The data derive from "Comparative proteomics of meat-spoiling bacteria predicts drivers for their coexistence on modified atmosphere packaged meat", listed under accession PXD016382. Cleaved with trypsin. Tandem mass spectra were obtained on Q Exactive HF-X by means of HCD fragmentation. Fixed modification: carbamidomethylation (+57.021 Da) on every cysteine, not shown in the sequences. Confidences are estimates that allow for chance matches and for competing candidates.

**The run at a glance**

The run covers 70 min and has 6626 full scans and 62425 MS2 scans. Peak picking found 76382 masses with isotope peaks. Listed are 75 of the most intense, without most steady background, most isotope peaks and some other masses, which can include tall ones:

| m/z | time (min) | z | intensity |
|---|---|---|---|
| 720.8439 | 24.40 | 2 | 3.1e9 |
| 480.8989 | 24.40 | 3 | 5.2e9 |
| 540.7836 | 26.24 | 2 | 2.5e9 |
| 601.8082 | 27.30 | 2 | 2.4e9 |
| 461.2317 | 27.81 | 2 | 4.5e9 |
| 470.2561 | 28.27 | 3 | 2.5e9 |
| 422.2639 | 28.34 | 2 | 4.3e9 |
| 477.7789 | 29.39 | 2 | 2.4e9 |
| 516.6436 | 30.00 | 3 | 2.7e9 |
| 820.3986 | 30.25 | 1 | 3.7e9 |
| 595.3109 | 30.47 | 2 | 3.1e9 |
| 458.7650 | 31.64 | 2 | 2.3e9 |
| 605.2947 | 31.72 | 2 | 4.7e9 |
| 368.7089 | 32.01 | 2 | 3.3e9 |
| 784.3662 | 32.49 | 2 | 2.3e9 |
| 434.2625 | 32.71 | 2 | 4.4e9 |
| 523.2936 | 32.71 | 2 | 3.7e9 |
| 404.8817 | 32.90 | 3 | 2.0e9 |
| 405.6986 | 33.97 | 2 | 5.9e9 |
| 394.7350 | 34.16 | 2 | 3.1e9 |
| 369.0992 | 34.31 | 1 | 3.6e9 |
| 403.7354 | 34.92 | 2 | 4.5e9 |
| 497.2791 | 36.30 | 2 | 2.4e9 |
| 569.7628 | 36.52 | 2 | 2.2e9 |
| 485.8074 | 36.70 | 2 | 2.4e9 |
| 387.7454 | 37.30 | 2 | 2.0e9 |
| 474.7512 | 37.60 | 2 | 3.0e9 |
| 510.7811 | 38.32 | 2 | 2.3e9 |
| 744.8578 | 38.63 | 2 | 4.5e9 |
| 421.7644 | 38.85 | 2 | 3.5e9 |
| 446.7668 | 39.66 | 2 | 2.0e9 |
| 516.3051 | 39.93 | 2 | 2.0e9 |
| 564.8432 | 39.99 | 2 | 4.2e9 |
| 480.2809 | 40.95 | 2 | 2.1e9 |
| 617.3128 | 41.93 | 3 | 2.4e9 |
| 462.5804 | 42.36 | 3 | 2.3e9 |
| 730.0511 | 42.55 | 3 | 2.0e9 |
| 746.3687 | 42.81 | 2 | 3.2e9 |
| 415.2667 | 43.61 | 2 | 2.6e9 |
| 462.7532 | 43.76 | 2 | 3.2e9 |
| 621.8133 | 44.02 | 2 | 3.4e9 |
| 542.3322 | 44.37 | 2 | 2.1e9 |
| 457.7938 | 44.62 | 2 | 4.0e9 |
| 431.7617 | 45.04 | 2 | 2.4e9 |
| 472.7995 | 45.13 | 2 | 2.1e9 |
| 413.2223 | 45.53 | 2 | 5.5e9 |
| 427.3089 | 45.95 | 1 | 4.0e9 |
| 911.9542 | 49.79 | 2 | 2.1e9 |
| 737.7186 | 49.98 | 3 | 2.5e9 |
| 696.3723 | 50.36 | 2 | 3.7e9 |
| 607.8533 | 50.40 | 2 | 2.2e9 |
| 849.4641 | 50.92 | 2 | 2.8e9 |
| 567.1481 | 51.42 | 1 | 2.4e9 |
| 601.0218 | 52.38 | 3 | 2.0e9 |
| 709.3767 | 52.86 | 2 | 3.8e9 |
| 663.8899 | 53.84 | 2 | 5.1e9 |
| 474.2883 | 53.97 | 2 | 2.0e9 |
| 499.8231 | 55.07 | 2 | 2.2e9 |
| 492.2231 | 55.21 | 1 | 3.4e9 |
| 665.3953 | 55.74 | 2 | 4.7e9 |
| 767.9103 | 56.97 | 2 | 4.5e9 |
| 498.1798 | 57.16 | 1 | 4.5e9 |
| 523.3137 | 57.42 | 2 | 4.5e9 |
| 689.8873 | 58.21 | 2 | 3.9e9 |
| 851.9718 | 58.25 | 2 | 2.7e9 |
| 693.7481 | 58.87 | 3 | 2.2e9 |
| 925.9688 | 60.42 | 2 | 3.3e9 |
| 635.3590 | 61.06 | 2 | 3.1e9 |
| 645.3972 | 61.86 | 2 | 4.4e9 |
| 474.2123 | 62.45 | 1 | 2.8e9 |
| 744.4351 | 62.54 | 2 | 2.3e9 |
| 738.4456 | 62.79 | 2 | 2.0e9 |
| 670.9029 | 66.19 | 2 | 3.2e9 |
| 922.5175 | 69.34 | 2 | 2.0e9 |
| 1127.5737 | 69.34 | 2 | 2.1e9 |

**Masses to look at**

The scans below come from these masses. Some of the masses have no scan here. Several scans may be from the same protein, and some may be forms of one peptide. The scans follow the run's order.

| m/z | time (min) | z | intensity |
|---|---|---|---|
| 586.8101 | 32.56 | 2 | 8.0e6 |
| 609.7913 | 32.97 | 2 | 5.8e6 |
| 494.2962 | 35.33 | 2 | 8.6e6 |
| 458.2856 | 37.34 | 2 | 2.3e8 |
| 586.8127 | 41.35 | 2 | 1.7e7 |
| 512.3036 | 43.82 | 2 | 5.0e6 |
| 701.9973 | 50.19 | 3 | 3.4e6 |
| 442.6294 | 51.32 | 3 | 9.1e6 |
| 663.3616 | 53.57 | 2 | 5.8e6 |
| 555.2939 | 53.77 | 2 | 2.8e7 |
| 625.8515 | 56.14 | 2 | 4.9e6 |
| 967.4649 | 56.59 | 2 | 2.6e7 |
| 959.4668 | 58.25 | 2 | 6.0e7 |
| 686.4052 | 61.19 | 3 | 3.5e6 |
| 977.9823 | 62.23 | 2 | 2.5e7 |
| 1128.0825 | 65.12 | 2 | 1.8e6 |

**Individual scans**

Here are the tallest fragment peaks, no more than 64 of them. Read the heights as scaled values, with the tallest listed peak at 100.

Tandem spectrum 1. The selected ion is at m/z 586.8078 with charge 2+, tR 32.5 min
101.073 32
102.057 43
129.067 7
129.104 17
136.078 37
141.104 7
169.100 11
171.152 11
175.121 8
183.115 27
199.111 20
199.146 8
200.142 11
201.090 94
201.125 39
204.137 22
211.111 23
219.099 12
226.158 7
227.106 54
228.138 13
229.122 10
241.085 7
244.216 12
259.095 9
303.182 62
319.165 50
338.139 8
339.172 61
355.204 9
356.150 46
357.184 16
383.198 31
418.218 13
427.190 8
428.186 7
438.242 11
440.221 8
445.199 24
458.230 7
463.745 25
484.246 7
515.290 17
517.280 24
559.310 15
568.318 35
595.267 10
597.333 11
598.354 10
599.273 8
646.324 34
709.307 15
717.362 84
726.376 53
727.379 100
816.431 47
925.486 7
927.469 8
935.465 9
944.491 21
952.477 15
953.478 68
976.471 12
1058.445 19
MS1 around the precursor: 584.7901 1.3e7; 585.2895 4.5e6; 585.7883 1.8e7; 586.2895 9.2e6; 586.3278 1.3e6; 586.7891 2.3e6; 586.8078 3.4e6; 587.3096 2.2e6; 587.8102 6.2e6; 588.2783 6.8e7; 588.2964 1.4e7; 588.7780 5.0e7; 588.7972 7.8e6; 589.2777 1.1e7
Peptide: EVQVAEVDQR
Confidence: firm
Peaks accounted for: imm. Q at 101.073, a1 at 102.057, y1 at 175.121, a2 at 201.125, b2-18 at 211.111, b2 at 229.122, y2 at 303.182, b3-18 at 339.172, b3 at 357.184, b4-18 at 438.242, y8-18(2+) at 463.745, y4 at 517.280, y5 at 646.324, y6 at 717.362, y7 at 816.431, y8-17 at 927.469, y8 at 944.491

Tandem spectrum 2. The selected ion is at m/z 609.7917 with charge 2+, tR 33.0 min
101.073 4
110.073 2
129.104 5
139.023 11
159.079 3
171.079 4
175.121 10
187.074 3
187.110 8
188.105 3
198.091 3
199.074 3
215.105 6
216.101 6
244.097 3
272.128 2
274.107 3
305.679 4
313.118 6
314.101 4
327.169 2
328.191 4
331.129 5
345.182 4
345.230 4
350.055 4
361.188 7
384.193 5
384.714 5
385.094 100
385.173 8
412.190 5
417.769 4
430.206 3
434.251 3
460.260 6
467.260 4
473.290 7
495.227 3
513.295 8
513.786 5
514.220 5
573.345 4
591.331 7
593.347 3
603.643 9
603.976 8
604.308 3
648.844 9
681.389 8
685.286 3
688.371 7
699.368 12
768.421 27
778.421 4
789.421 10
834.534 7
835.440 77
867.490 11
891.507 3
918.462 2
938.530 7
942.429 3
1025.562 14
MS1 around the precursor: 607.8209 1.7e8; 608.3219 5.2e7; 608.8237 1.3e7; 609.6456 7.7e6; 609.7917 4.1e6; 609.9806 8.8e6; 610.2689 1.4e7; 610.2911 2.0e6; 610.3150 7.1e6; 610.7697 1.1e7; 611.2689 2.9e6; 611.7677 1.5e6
Peptide: ADNETDIVGER
Confidence: good
Peaks accounted for: a2 at 159.079, y1 at 175.121, b2 at 187.074, y3 at 361.188, y4 at 460.260, y5 at 573.345, y6 at 688.371, y7 at 789.421, y8 at 918.462

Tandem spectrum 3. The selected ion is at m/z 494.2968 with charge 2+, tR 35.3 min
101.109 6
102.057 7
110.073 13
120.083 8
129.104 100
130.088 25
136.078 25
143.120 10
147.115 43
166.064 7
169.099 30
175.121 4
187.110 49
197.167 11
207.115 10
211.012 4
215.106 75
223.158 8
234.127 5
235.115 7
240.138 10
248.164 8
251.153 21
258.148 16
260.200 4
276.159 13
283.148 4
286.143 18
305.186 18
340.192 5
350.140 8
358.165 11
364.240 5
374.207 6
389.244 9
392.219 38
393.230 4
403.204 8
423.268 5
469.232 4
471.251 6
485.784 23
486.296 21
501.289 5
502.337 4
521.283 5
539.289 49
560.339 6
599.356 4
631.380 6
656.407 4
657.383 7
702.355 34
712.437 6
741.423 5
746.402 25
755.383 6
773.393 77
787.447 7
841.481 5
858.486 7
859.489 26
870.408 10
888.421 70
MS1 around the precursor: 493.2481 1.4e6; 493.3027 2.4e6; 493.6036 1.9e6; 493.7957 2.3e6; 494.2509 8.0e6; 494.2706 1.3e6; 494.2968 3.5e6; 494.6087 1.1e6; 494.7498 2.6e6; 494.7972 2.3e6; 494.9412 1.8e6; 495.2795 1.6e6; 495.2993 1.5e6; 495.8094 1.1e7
Peptide: KAMGIPIEK as its M+1 isotope
Confidence: good
Peaks accounted for: a1 at 101.109, imm. E at 102.057, y1-18 at 129.104, y1-17 at 130.088, y1 at 147.115, y2-18 at 258.148, y2 at 276.159, y3 at 389.244, y4 at 486.296, b5 at 501.289, y6 at 656.407, y7 at 787.447, y8 at 858.486, y8+i at 859.489

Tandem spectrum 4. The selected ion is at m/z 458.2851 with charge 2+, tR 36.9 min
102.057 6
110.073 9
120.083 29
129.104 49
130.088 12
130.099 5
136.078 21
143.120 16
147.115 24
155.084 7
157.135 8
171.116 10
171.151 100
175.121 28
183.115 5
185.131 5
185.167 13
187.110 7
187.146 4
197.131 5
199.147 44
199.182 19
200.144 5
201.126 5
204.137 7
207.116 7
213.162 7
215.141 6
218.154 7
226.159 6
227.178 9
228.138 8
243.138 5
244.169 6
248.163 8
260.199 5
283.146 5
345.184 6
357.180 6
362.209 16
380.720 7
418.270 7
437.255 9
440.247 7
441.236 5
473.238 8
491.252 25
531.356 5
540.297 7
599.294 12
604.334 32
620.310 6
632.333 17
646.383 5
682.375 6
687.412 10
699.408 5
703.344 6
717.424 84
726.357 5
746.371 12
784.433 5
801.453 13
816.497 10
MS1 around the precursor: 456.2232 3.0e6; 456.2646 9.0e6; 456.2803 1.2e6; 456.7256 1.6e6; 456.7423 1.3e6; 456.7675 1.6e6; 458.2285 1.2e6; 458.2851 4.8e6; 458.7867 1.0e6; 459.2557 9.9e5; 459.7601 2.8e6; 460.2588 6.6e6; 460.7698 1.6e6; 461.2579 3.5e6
Peptide: VVLIENTK
Confidence: firm
Peaks accounted for: imm. E at 102.057, y1-18 at 129.104, y1-17 at 130.088, y1 at 147.115, a2 at 171.151, internal VL-28 at 185.167, b2 at 199.147, internal LI-28 at 199.182, internal VL at 213.162, internal IE-28 at 215.141, internal LI at 227.178, internal IE at 243.138, y2 at 248.163, y3-17 at 345.184, internal IEN at 357.180, y3 at 362.209, y4-18 at 473.238, y4 at 491.252, y5 at 604.334, y6-18 at 699.408, y6 at 717.424, y7 at 816.497

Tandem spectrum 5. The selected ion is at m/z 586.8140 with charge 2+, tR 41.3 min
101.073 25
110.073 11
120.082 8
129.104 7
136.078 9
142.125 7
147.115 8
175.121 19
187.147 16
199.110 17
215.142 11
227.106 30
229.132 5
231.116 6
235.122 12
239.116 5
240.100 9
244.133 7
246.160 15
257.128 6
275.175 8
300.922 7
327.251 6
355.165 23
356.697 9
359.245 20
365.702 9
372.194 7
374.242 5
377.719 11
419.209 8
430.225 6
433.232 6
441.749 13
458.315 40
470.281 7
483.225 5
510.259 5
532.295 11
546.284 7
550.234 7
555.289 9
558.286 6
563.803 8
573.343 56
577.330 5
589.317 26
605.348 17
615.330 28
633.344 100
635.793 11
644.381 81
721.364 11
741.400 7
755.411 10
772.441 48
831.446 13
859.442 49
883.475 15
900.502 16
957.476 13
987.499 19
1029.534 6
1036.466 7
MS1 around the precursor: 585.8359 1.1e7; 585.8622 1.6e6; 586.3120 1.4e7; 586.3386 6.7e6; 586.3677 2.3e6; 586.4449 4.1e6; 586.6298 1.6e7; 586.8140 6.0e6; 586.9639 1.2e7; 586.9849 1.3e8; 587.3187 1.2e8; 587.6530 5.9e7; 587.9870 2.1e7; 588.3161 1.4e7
Peptide: unknown

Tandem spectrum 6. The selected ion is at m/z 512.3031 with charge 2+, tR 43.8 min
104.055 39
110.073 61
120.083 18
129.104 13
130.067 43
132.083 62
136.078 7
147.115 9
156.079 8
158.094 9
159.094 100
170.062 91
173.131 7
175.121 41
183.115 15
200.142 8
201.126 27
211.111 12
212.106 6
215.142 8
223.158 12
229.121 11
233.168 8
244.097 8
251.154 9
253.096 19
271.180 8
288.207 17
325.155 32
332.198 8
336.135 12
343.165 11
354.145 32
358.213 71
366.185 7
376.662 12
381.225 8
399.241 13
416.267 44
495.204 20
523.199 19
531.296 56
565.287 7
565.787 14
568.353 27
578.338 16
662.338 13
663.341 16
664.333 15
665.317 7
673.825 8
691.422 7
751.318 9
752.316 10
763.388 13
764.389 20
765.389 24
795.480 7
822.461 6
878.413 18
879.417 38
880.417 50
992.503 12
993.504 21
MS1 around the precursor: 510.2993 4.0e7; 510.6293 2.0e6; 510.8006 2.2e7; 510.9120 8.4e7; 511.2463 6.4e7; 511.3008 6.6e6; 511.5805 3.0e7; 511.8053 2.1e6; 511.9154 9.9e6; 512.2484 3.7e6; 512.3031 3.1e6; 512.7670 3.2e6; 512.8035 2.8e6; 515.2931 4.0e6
Peptide: EVNLPIPNK
Confidence: firm
Peaks accounted for: y1-18 at 129.104, y1 at 147.115, a2 at 201.126, b2-18 at 211.111, b2 at 229.121, b3-18 at 325.155, b3 at 343.165, y3 at 358.213, y5 at 568.353, y7 at 795.480
Likely also present: SDMIFVGQK (2+, m/z 512.77): y3 at 332.198, y5 at 578.338, y6 at 691.422, y7 at 822.461, b8 at 878.413

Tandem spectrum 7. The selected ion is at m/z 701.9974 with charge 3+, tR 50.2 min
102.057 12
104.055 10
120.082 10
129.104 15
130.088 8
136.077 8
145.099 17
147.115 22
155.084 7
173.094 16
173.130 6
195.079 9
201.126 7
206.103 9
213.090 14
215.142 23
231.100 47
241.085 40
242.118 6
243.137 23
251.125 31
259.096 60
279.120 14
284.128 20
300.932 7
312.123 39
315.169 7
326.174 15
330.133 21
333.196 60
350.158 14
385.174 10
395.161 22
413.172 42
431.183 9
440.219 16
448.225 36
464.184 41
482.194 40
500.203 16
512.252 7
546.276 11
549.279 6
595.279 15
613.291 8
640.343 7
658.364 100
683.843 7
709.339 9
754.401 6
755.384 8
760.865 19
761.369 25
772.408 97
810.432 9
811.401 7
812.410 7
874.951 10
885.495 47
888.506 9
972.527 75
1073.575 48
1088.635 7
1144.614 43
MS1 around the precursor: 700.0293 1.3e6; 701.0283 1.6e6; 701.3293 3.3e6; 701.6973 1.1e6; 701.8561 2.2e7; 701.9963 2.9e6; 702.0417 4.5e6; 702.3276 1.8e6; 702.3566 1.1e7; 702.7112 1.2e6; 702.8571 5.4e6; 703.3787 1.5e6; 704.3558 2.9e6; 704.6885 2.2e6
Peptide: MFAMTPGAATAMCDKLEEK as its M+2 isotope
Confidence: speculative
Peaks accounted for: imm. E at 102.057, imm. M at 104.055, imm. F at 120.082, y1-18 at 129.104, y1-17 at 130.088, y1 at 147.115, a2 at 251.125, b2 at 279.120, b3 at 350.158, y14(2+) at 760.865, y14(2+)+i at 761.369

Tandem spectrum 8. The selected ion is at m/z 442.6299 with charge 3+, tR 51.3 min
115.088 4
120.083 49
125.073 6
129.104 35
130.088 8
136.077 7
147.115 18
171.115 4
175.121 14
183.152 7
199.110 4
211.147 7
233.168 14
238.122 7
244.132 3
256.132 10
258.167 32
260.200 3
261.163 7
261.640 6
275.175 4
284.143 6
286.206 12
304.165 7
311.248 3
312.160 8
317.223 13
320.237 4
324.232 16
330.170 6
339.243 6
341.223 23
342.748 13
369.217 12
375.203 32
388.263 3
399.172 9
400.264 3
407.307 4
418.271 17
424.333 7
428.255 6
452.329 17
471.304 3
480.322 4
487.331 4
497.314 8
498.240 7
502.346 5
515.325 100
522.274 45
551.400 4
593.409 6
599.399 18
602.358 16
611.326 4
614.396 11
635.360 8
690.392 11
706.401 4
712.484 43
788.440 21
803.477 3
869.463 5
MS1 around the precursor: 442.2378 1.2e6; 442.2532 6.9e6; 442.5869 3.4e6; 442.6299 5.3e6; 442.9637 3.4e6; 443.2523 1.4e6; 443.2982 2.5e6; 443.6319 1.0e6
Peptide: FLKPILVPTGIK
Confidence: firm
Peaks accounted for: imm. F at 120.083, y1-18 at 129.104, y1-17 at 130.088, y1 at 147.115, internal GI at 171.115, internal PI-28 at 183.152, internal PT at 199.110, internal PI at 211.147, a2 at 233.168, internal PTG-18 at 238.122, internal PTG at 256.132, y5(2+) at 258.167, y2 at 260.200, b2 at 261.163, y3 at 317.223, internal PIL at 324.232, internal LKP at 339.243, internal PTGI at 369.217, y4-18 at 400.264, y4 at 418.271, internal LKPI at 452.329, y5-18 at 497.314, y5 at 515.325, b5 at 599.399, y6 at 614.396, b6 at 712.484

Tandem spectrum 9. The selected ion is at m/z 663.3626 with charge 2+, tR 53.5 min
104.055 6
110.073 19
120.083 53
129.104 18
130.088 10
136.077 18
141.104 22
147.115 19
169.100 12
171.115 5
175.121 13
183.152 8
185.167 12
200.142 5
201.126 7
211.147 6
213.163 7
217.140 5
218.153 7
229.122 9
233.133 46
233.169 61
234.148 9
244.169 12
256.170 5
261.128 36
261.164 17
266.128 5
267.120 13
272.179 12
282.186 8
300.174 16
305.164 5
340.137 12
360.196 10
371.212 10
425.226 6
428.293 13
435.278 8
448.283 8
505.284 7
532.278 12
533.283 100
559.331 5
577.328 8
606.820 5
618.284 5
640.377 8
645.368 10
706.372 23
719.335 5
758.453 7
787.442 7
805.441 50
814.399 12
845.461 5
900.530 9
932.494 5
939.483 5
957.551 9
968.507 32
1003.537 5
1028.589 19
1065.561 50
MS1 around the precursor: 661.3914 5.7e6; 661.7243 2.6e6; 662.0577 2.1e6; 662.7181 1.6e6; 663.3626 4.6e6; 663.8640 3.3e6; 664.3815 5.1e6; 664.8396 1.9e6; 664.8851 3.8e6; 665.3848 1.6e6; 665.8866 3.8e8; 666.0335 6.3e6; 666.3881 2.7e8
Peptide: LFPYVEETLSK
Confidence: firm
Peaks accounted for: imm. F at 120.083, y1-18 at 129.104, y1-17 at 130.088, imm. Y at 136.077, y1 at 147.115, internal LS at 201.126, internal VE at 229.122, internal PY-28 at 233.133, a2 at 233.169, y2 at 234.148, internal PY at 261.128, b2 at 261.164, internal PYV at 360.196, y4 at 448.283, y9(2+) at 533.283, y5 at 577.328, y10(2+) at 606.820, internal PYVEE at 618.284, y6 at 706.372, internal PYVEET at 719.335, y7 at 805.441, y8 at 968.507, y9 at 1065.561

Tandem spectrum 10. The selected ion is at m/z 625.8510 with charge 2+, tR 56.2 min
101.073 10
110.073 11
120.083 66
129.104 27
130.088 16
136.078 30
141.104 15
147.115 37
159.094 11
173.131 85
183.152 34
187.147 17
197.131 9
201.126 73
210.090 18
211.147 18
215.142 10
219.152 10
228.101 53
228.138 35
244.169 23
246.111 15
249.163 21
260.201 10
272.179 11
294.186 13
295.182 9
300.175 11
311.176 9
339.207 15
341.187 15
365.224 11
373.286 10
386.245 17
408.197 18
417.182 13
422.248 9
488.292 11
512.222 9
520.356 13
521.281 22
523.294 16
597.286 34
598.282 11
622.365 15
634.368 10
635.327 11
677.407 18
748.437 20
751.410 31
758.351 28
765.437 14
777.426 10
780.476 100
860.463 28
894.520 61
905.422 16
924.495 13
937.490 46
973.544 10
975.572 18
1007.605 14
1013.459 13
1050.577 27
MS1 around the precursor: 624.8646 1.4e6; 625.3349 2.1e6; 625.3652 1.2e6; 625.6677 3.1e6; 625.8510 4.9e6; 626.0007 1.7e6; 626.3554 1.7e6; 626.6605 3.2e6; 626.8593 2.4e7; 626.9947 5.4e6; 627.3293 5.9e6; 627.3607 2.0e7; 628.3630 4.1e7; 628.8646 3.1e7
Peptide: TVIWEVTGAFK
Confidence: firm
Peaks accounted for: imm. F at 120.083, y1-18 at 129.104, y1-17 at 130.088, y1 at 147.115, imm. W at 159.094, a2 at 173.131, b2 at 201.126, y2 at 294.186, y3 at 365.224, y4 at 422.248, y5 at 523.294, y6 at 622.365, y7 at 751.410, y8 at 937.490, y9 at 1050.577

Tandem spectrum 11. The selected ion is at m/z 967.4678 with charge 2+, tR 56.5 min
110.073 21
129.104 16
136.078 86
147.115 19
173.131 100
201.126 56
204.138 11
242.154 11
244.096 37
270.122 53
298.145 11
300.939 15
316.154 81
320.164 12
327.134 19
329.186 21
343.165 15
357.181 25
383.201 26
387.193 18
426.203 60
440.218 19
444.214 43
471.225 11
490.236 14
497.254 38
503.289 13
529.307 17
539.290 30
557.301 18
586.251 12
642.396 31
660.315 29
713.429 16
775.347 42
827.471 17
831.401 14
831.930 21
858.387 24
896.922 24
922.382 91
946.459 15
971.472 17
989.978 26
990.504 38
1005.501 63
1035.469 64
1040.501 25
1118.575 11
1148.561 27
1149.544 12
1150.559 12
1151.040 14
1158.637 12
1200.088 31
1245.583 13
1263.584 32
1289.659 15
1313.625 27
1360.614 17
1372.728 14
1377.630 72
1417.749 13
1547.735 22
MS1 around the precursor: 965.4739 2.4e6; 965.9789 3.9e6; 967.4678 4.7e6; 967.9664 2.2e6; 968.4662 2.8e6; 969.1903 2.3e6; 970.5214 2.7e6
Peptide: TVDAGINDLIM(+15.99)DYNLHN
Confidence: firm
Peaks accounted for: imm. H at 110.073, imm. Y at 136.078, a2 at 173.131, b2 at 201.126, internal AGI at 242.154, internal DAG at 244.096, y2 at 270.122, b3-18 at 298.145, b3 at 316.154, internal IND at 343.165, internal DAGI at 357.181, b4 at 387.193, b5-18 at 426.203, b5 at 444.214, y4 at 497.254, a6 at 529.307, b6-18 at 539.290, b6 at 557.301, y5 at 660.315, y6 at 775.347, y7-64 at 858.387, y7 at 922.382, y8-64 at 971.472, y8 at 1035.469, y9 at 1148.561, y10-18 at 1245.583, y10 at 1263.584, y11-64 at 1313.625, y11 at 1377.630, y13 at 1547.735

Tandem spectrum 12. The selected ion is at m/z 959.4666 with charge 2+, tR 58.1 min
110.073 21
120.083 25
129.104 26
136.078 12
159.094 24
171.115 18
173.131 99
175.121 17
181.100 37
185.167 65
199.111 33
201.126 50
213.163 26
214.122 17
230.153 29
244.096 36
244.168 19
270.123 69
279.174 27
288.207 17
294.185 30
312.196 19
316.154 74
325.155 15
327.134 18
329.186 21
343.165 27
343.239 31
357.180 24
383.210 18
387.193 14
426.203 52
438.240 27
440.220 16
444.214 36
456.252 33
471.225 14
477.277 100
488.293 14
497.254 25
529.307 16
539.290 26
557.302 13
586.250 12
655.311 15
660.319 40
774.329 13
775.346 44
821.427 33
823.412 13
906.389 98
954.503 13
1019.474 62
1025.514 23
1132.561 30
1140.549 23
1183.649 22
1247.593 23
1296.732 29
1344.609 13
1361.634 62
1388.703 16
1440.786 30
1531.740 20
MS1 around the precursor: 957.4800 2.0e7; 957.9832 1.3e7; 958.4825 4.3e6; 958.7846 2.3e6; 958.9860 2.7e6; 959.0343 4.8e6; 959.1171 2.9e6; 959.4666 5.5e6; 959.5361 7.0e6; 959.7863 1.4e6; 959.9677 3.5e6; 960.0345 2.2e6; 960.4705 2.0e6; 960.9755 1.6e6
Relative to scan 11, this peptide measures about 16.00 Da lighter. The peaks in common include scan 11's b3, b4, b5, b6, y2, y4, y5 and y6. Shifted by that mass: that scan's y7 to 906.389, y8 to 1019.474, y9 to 1132.561, y10 to 1247.593, y11 to 1361.634.
Peptide: TVDAGINDLIMDYNLHN
Confidence: firm
Peaks accounted for: imm. H at 110.073, imm. Y at 136.078, internal GI at 171.115, a2 at 173.131, b2 at 201.126, internal DAG at 244.096, y2 at 270.123, b3 at 316.154, internal IND at 343.165, internal DAGI at 357.180, y3 at 383.210, b4 at 387.193, b5-18 at 426.203, b5 at 444.214, internal INDL at 456.252, y4 at 497.254, a6 at 529.307, b6-18 at 539.290, b6 at 557.302, y5 at 660.319, y6 at 775.346, y7 at 906.389, y8 at 1019.474, y9 at 1132.561, y10 at 1247.593, y11-17 at 1344.609, y11 at 1361.634, y13 at 1531.740

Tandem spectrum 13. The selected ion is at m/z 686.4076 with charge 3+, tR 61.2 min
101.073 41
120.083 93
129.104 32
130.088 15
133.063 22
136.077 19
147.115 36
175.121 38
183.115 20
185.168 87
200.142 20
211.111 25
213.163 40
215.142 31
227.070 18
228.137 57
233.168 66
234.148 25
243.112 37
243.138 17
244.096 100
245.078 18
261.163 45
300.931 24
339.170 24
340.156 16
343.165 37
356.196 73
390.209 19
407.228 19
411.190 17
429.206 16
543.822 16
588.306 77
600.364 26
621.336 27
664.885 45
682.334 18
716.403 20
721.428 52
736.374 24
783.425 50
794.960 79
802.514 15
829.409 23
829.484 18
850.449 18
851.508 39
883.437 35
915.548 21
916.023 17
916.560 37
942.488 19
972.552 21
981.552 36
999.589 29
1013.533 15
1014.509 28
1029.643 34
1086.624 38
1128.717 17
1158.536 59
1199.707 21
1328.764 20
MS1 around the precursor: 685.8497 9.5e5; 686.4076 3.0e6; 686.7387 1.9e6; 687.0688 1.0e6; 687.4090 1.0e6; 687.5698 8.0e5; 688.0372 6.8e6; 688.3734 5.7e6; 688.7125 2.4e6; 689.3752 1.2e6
Peptide: INQLFIELSGIIKPQESK
Confidence: good
Peaks accounted for: imm. Q at 101.073, imm. F at 120.083, y1-18 at 129.104, y1-17 at 130.088, y1 at 147.115, a2 at 200.142, b2-17 at 211.111, internal IE-28 at 215.142, b2 at 228.137, internal LF-28 at 233.168, y2 at 234.148, internal NQ at 243.112, internal IE at 243.138, internal LF at 261.163, b3-17 at 339.170, b3 at 356.196, internal FIE at 390.209, y10(2+) at 543.822, y5 at 588.306, y11(2+) at 600.364, y12(2+) at 664.885, y6 at 716.403, y13(2+) at 721.428, y14(2+) at 794.960, y7 at 829.484, y15(2+) at 851.508, y16(2+) at 915.548, y17(2+) at 972.552, y9 at 999.589, y10 at 1086.624, y11 at 1199.707, y12 at 1328.764

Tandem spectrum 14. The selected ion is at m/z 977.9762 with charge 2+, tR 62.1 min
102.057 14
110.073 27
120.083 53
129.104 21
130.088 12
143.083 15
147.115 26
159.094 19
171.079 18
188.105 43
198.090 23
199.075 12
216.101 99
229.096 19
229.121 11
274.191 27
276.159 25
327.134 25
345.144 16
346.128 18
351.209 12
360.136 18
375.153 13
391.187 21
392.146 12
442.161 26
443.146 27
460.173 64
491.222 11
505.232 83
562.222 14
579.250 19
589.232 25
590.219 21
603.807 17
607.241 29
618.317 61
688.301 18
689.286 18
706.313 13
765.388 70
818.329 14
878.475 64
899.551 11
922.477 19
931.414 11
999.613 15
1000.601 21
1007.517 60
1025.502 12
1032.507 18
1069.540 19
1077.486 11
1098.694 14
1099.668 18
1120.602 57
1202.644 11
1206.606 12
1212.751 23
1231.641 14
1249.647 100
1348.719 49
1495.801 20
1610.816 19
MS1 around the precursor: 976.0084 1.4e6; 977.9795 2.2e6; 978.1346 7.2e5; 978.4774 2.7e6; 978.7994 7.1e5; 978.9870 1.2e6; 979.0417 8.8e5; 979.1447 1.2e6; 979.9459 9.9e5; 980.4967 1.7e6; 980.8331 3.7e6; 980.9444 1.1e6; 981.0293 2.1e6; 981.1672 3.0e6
Peptide: NTEDFVELELFINDEK
Confidence: good
Peaks accounted for: imm. E at 102.057, imm. F at 120.083, y1-18 at 129.104, y1-17 at 130.088, y1 at 147.115, a2 at 188.105, b2-18 at 198.090, b2-17 at 199.075, b2 at 216.101, internal VE at 229.121, y2 at 276.159, b3-18 at 327.134, b3 at 345.144, internal TED at 346.128, y3 at 391.187, b4-18 at 442.161, b4-17 at 443.146, b4 at 460.173, internal EDFV at 491.222, y4 at 505.232, a5 at 579.250, b5-18 at 589.232, b5-17 at 590.219, b5 at 607.241, y5 at 618.317, b6-18 at 688.301, b6-17 at 689.286, b6 at 706.313, y6 at 765.388, b7-17 at 818.329, y7 at 878.475, b8-17 at 931.414, y8 at 1007.517, b9 at 1077.486, y9 at 1120.602, y10-18 at 1231.641, y10 at 1249.647, y11 at 1348.719, y13 at 1610.816

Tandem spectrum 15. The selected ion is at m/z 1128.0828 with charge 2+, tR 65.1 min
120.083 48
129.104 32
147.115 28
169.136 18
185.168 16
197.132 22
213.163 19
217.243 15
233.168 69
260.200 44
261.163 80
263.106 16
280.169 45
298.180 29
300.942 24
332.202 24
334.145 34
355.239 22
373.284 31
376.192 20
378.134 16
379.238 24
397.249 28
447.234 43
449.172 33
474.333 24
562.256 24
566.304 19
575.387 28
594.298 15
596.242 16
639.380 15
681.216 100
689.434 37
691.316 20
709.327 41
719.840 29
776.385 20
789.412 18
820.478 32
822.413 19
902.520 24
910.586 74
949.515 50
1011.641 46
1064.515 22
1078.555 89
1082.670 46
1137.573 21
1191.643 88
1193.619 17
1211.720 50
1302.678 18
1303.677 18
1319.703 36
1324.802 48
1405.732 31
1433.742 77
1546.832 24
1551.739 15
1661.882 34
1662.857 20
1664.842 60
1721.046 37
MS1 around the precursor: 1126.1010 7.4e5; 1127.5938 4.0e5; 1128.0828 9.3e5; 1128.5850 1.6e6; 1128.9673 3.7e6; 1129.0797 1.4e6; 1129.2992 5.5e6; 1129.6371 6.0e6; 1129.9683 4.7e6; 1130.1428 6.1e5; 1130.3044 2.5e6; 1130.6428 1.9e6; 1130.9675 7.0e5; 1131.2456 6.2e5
Peptide: LFADFDLNQLEEMNTTLIK
Confidence: firm
Peaks accounted for: imm. F at 120.083, y1-18 at 129.104, y1 at 147.115, a2 at 233.168, y2 at 260.200, b2 at 261.163, internal DF at 263.106, b3 at 332.202, internal FAD at 334.145, y3 at 373.284, internal FDL at 376.192, internal DFD at 378.134, b4 at 447.234, internal ADFD at 449.172, y4 at 474.333, a5 at 566.304, y5 at 575.387, b5 at 594.298, y6 at 689.434, b6-18 at 691.316, b6 at 709.327, y7 at 820.478, b7 at 822.413, y8 at 949.515, b9 at 1064.515, y9 at 1078.555, y10 at 1191.643, y11-17 at 1302.678, y11-17+i at 1303.677, y11 at 1319.703, y12 at 1433.742, y13 at 1546.832

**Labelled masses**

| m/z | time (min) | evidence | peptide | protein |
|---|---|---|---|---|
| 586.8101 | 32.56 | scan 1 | EVQVAEVDQR | dUTP diphosphatase (A0AAW9JQG0) |
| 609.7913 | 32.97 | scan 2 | ADNETDIVGER | dUTP diphosphatase (A0AAW9JQG0) |
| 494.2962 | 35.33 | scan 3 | KAMGIPIEK as its M+1 isotope | HAD family hydrolase (A0AAW9JVM7) |
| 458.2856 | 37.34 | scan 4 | VVLIENTK | MarR family transcriptional regulator (A0AAW9JNG9) |
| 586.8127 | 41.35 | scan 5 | unassigned | - |
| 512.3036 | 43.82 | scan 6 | EVNLPIPNK | HAD family hydrolase (A0AAW9JVM7) |
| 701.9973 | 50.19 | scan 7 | MFAMTPGAATAMCDKLEEK as its M+2 isotope (only a guess) | MarR family transcriptional regulator (A0AAW9JNG9), if the peptide is right |
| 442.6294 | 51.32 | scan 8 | FLKPILVPTGIK | dUTP diphosphatase (A0AAW9JQG0) |
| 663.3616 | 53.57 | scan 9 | LFPYVEETLSK | HAD family hydrolase (A0AAW9JVM7) |
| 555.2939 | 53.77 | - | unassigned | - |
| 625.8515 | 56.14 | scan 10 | TVIWEVTGAFK | dUTP diphosphatase (A0AAW9JQG0) |
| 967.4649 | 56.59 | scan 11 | TVDAGINDLIM(+15.99)DYNLHN | DUF2969 domain-containing protein (A0AAW9JRD9) |
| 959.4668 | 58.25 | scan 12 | TVDAGINDLIMDYNLHN | DUF2969 domain-containing protein (A0AAW9JRD9) |
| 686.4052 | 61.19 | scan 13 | INQLFIELSGIIKPQESK | MarR family transcriptional regulator (A0AAW9JNG9) |
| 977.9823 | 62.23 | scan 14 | NTEDFVELELFINDEK | DUF2969 domain-containing protein (A0AAW9JRD9) |
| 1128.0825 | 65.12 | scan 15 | LFADFDLNQLEEMNTTLIK | MarR family transcriptional regulator (A0AAW9JNG9) |

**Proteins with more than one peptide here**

- Scans 1, 2, 8 and 10: 4 peptides of dUTP diphosphatase (RAK27_03495, A0AAW9JQG0). These scans cover residues 51-83 and 160-170 of its 179 residues.
- Scans 3, 6 and 9: 3 peptides of HAD family hydrolase (RAK27_03405, A0AAW9JVM7). These scans cover residues 32-40, 45-53 and 89-99 of its 217 residues.
- Scans 4, 13 and 15: 3 peptides of MarR family transcriptional regulator (RAK27_04875, A0AAW9JNG9). These scans cover residues 92-99 and 108-144 of its 148 residues. Scan 7 may belong here too.
- Scans 11, 12 and 14: 2 peptides of DUF2969 domain-containing protein (RAK27_00490, A0AAW9JRD9). These scans cover residues 18-33 and 59-75 of its 75 residues.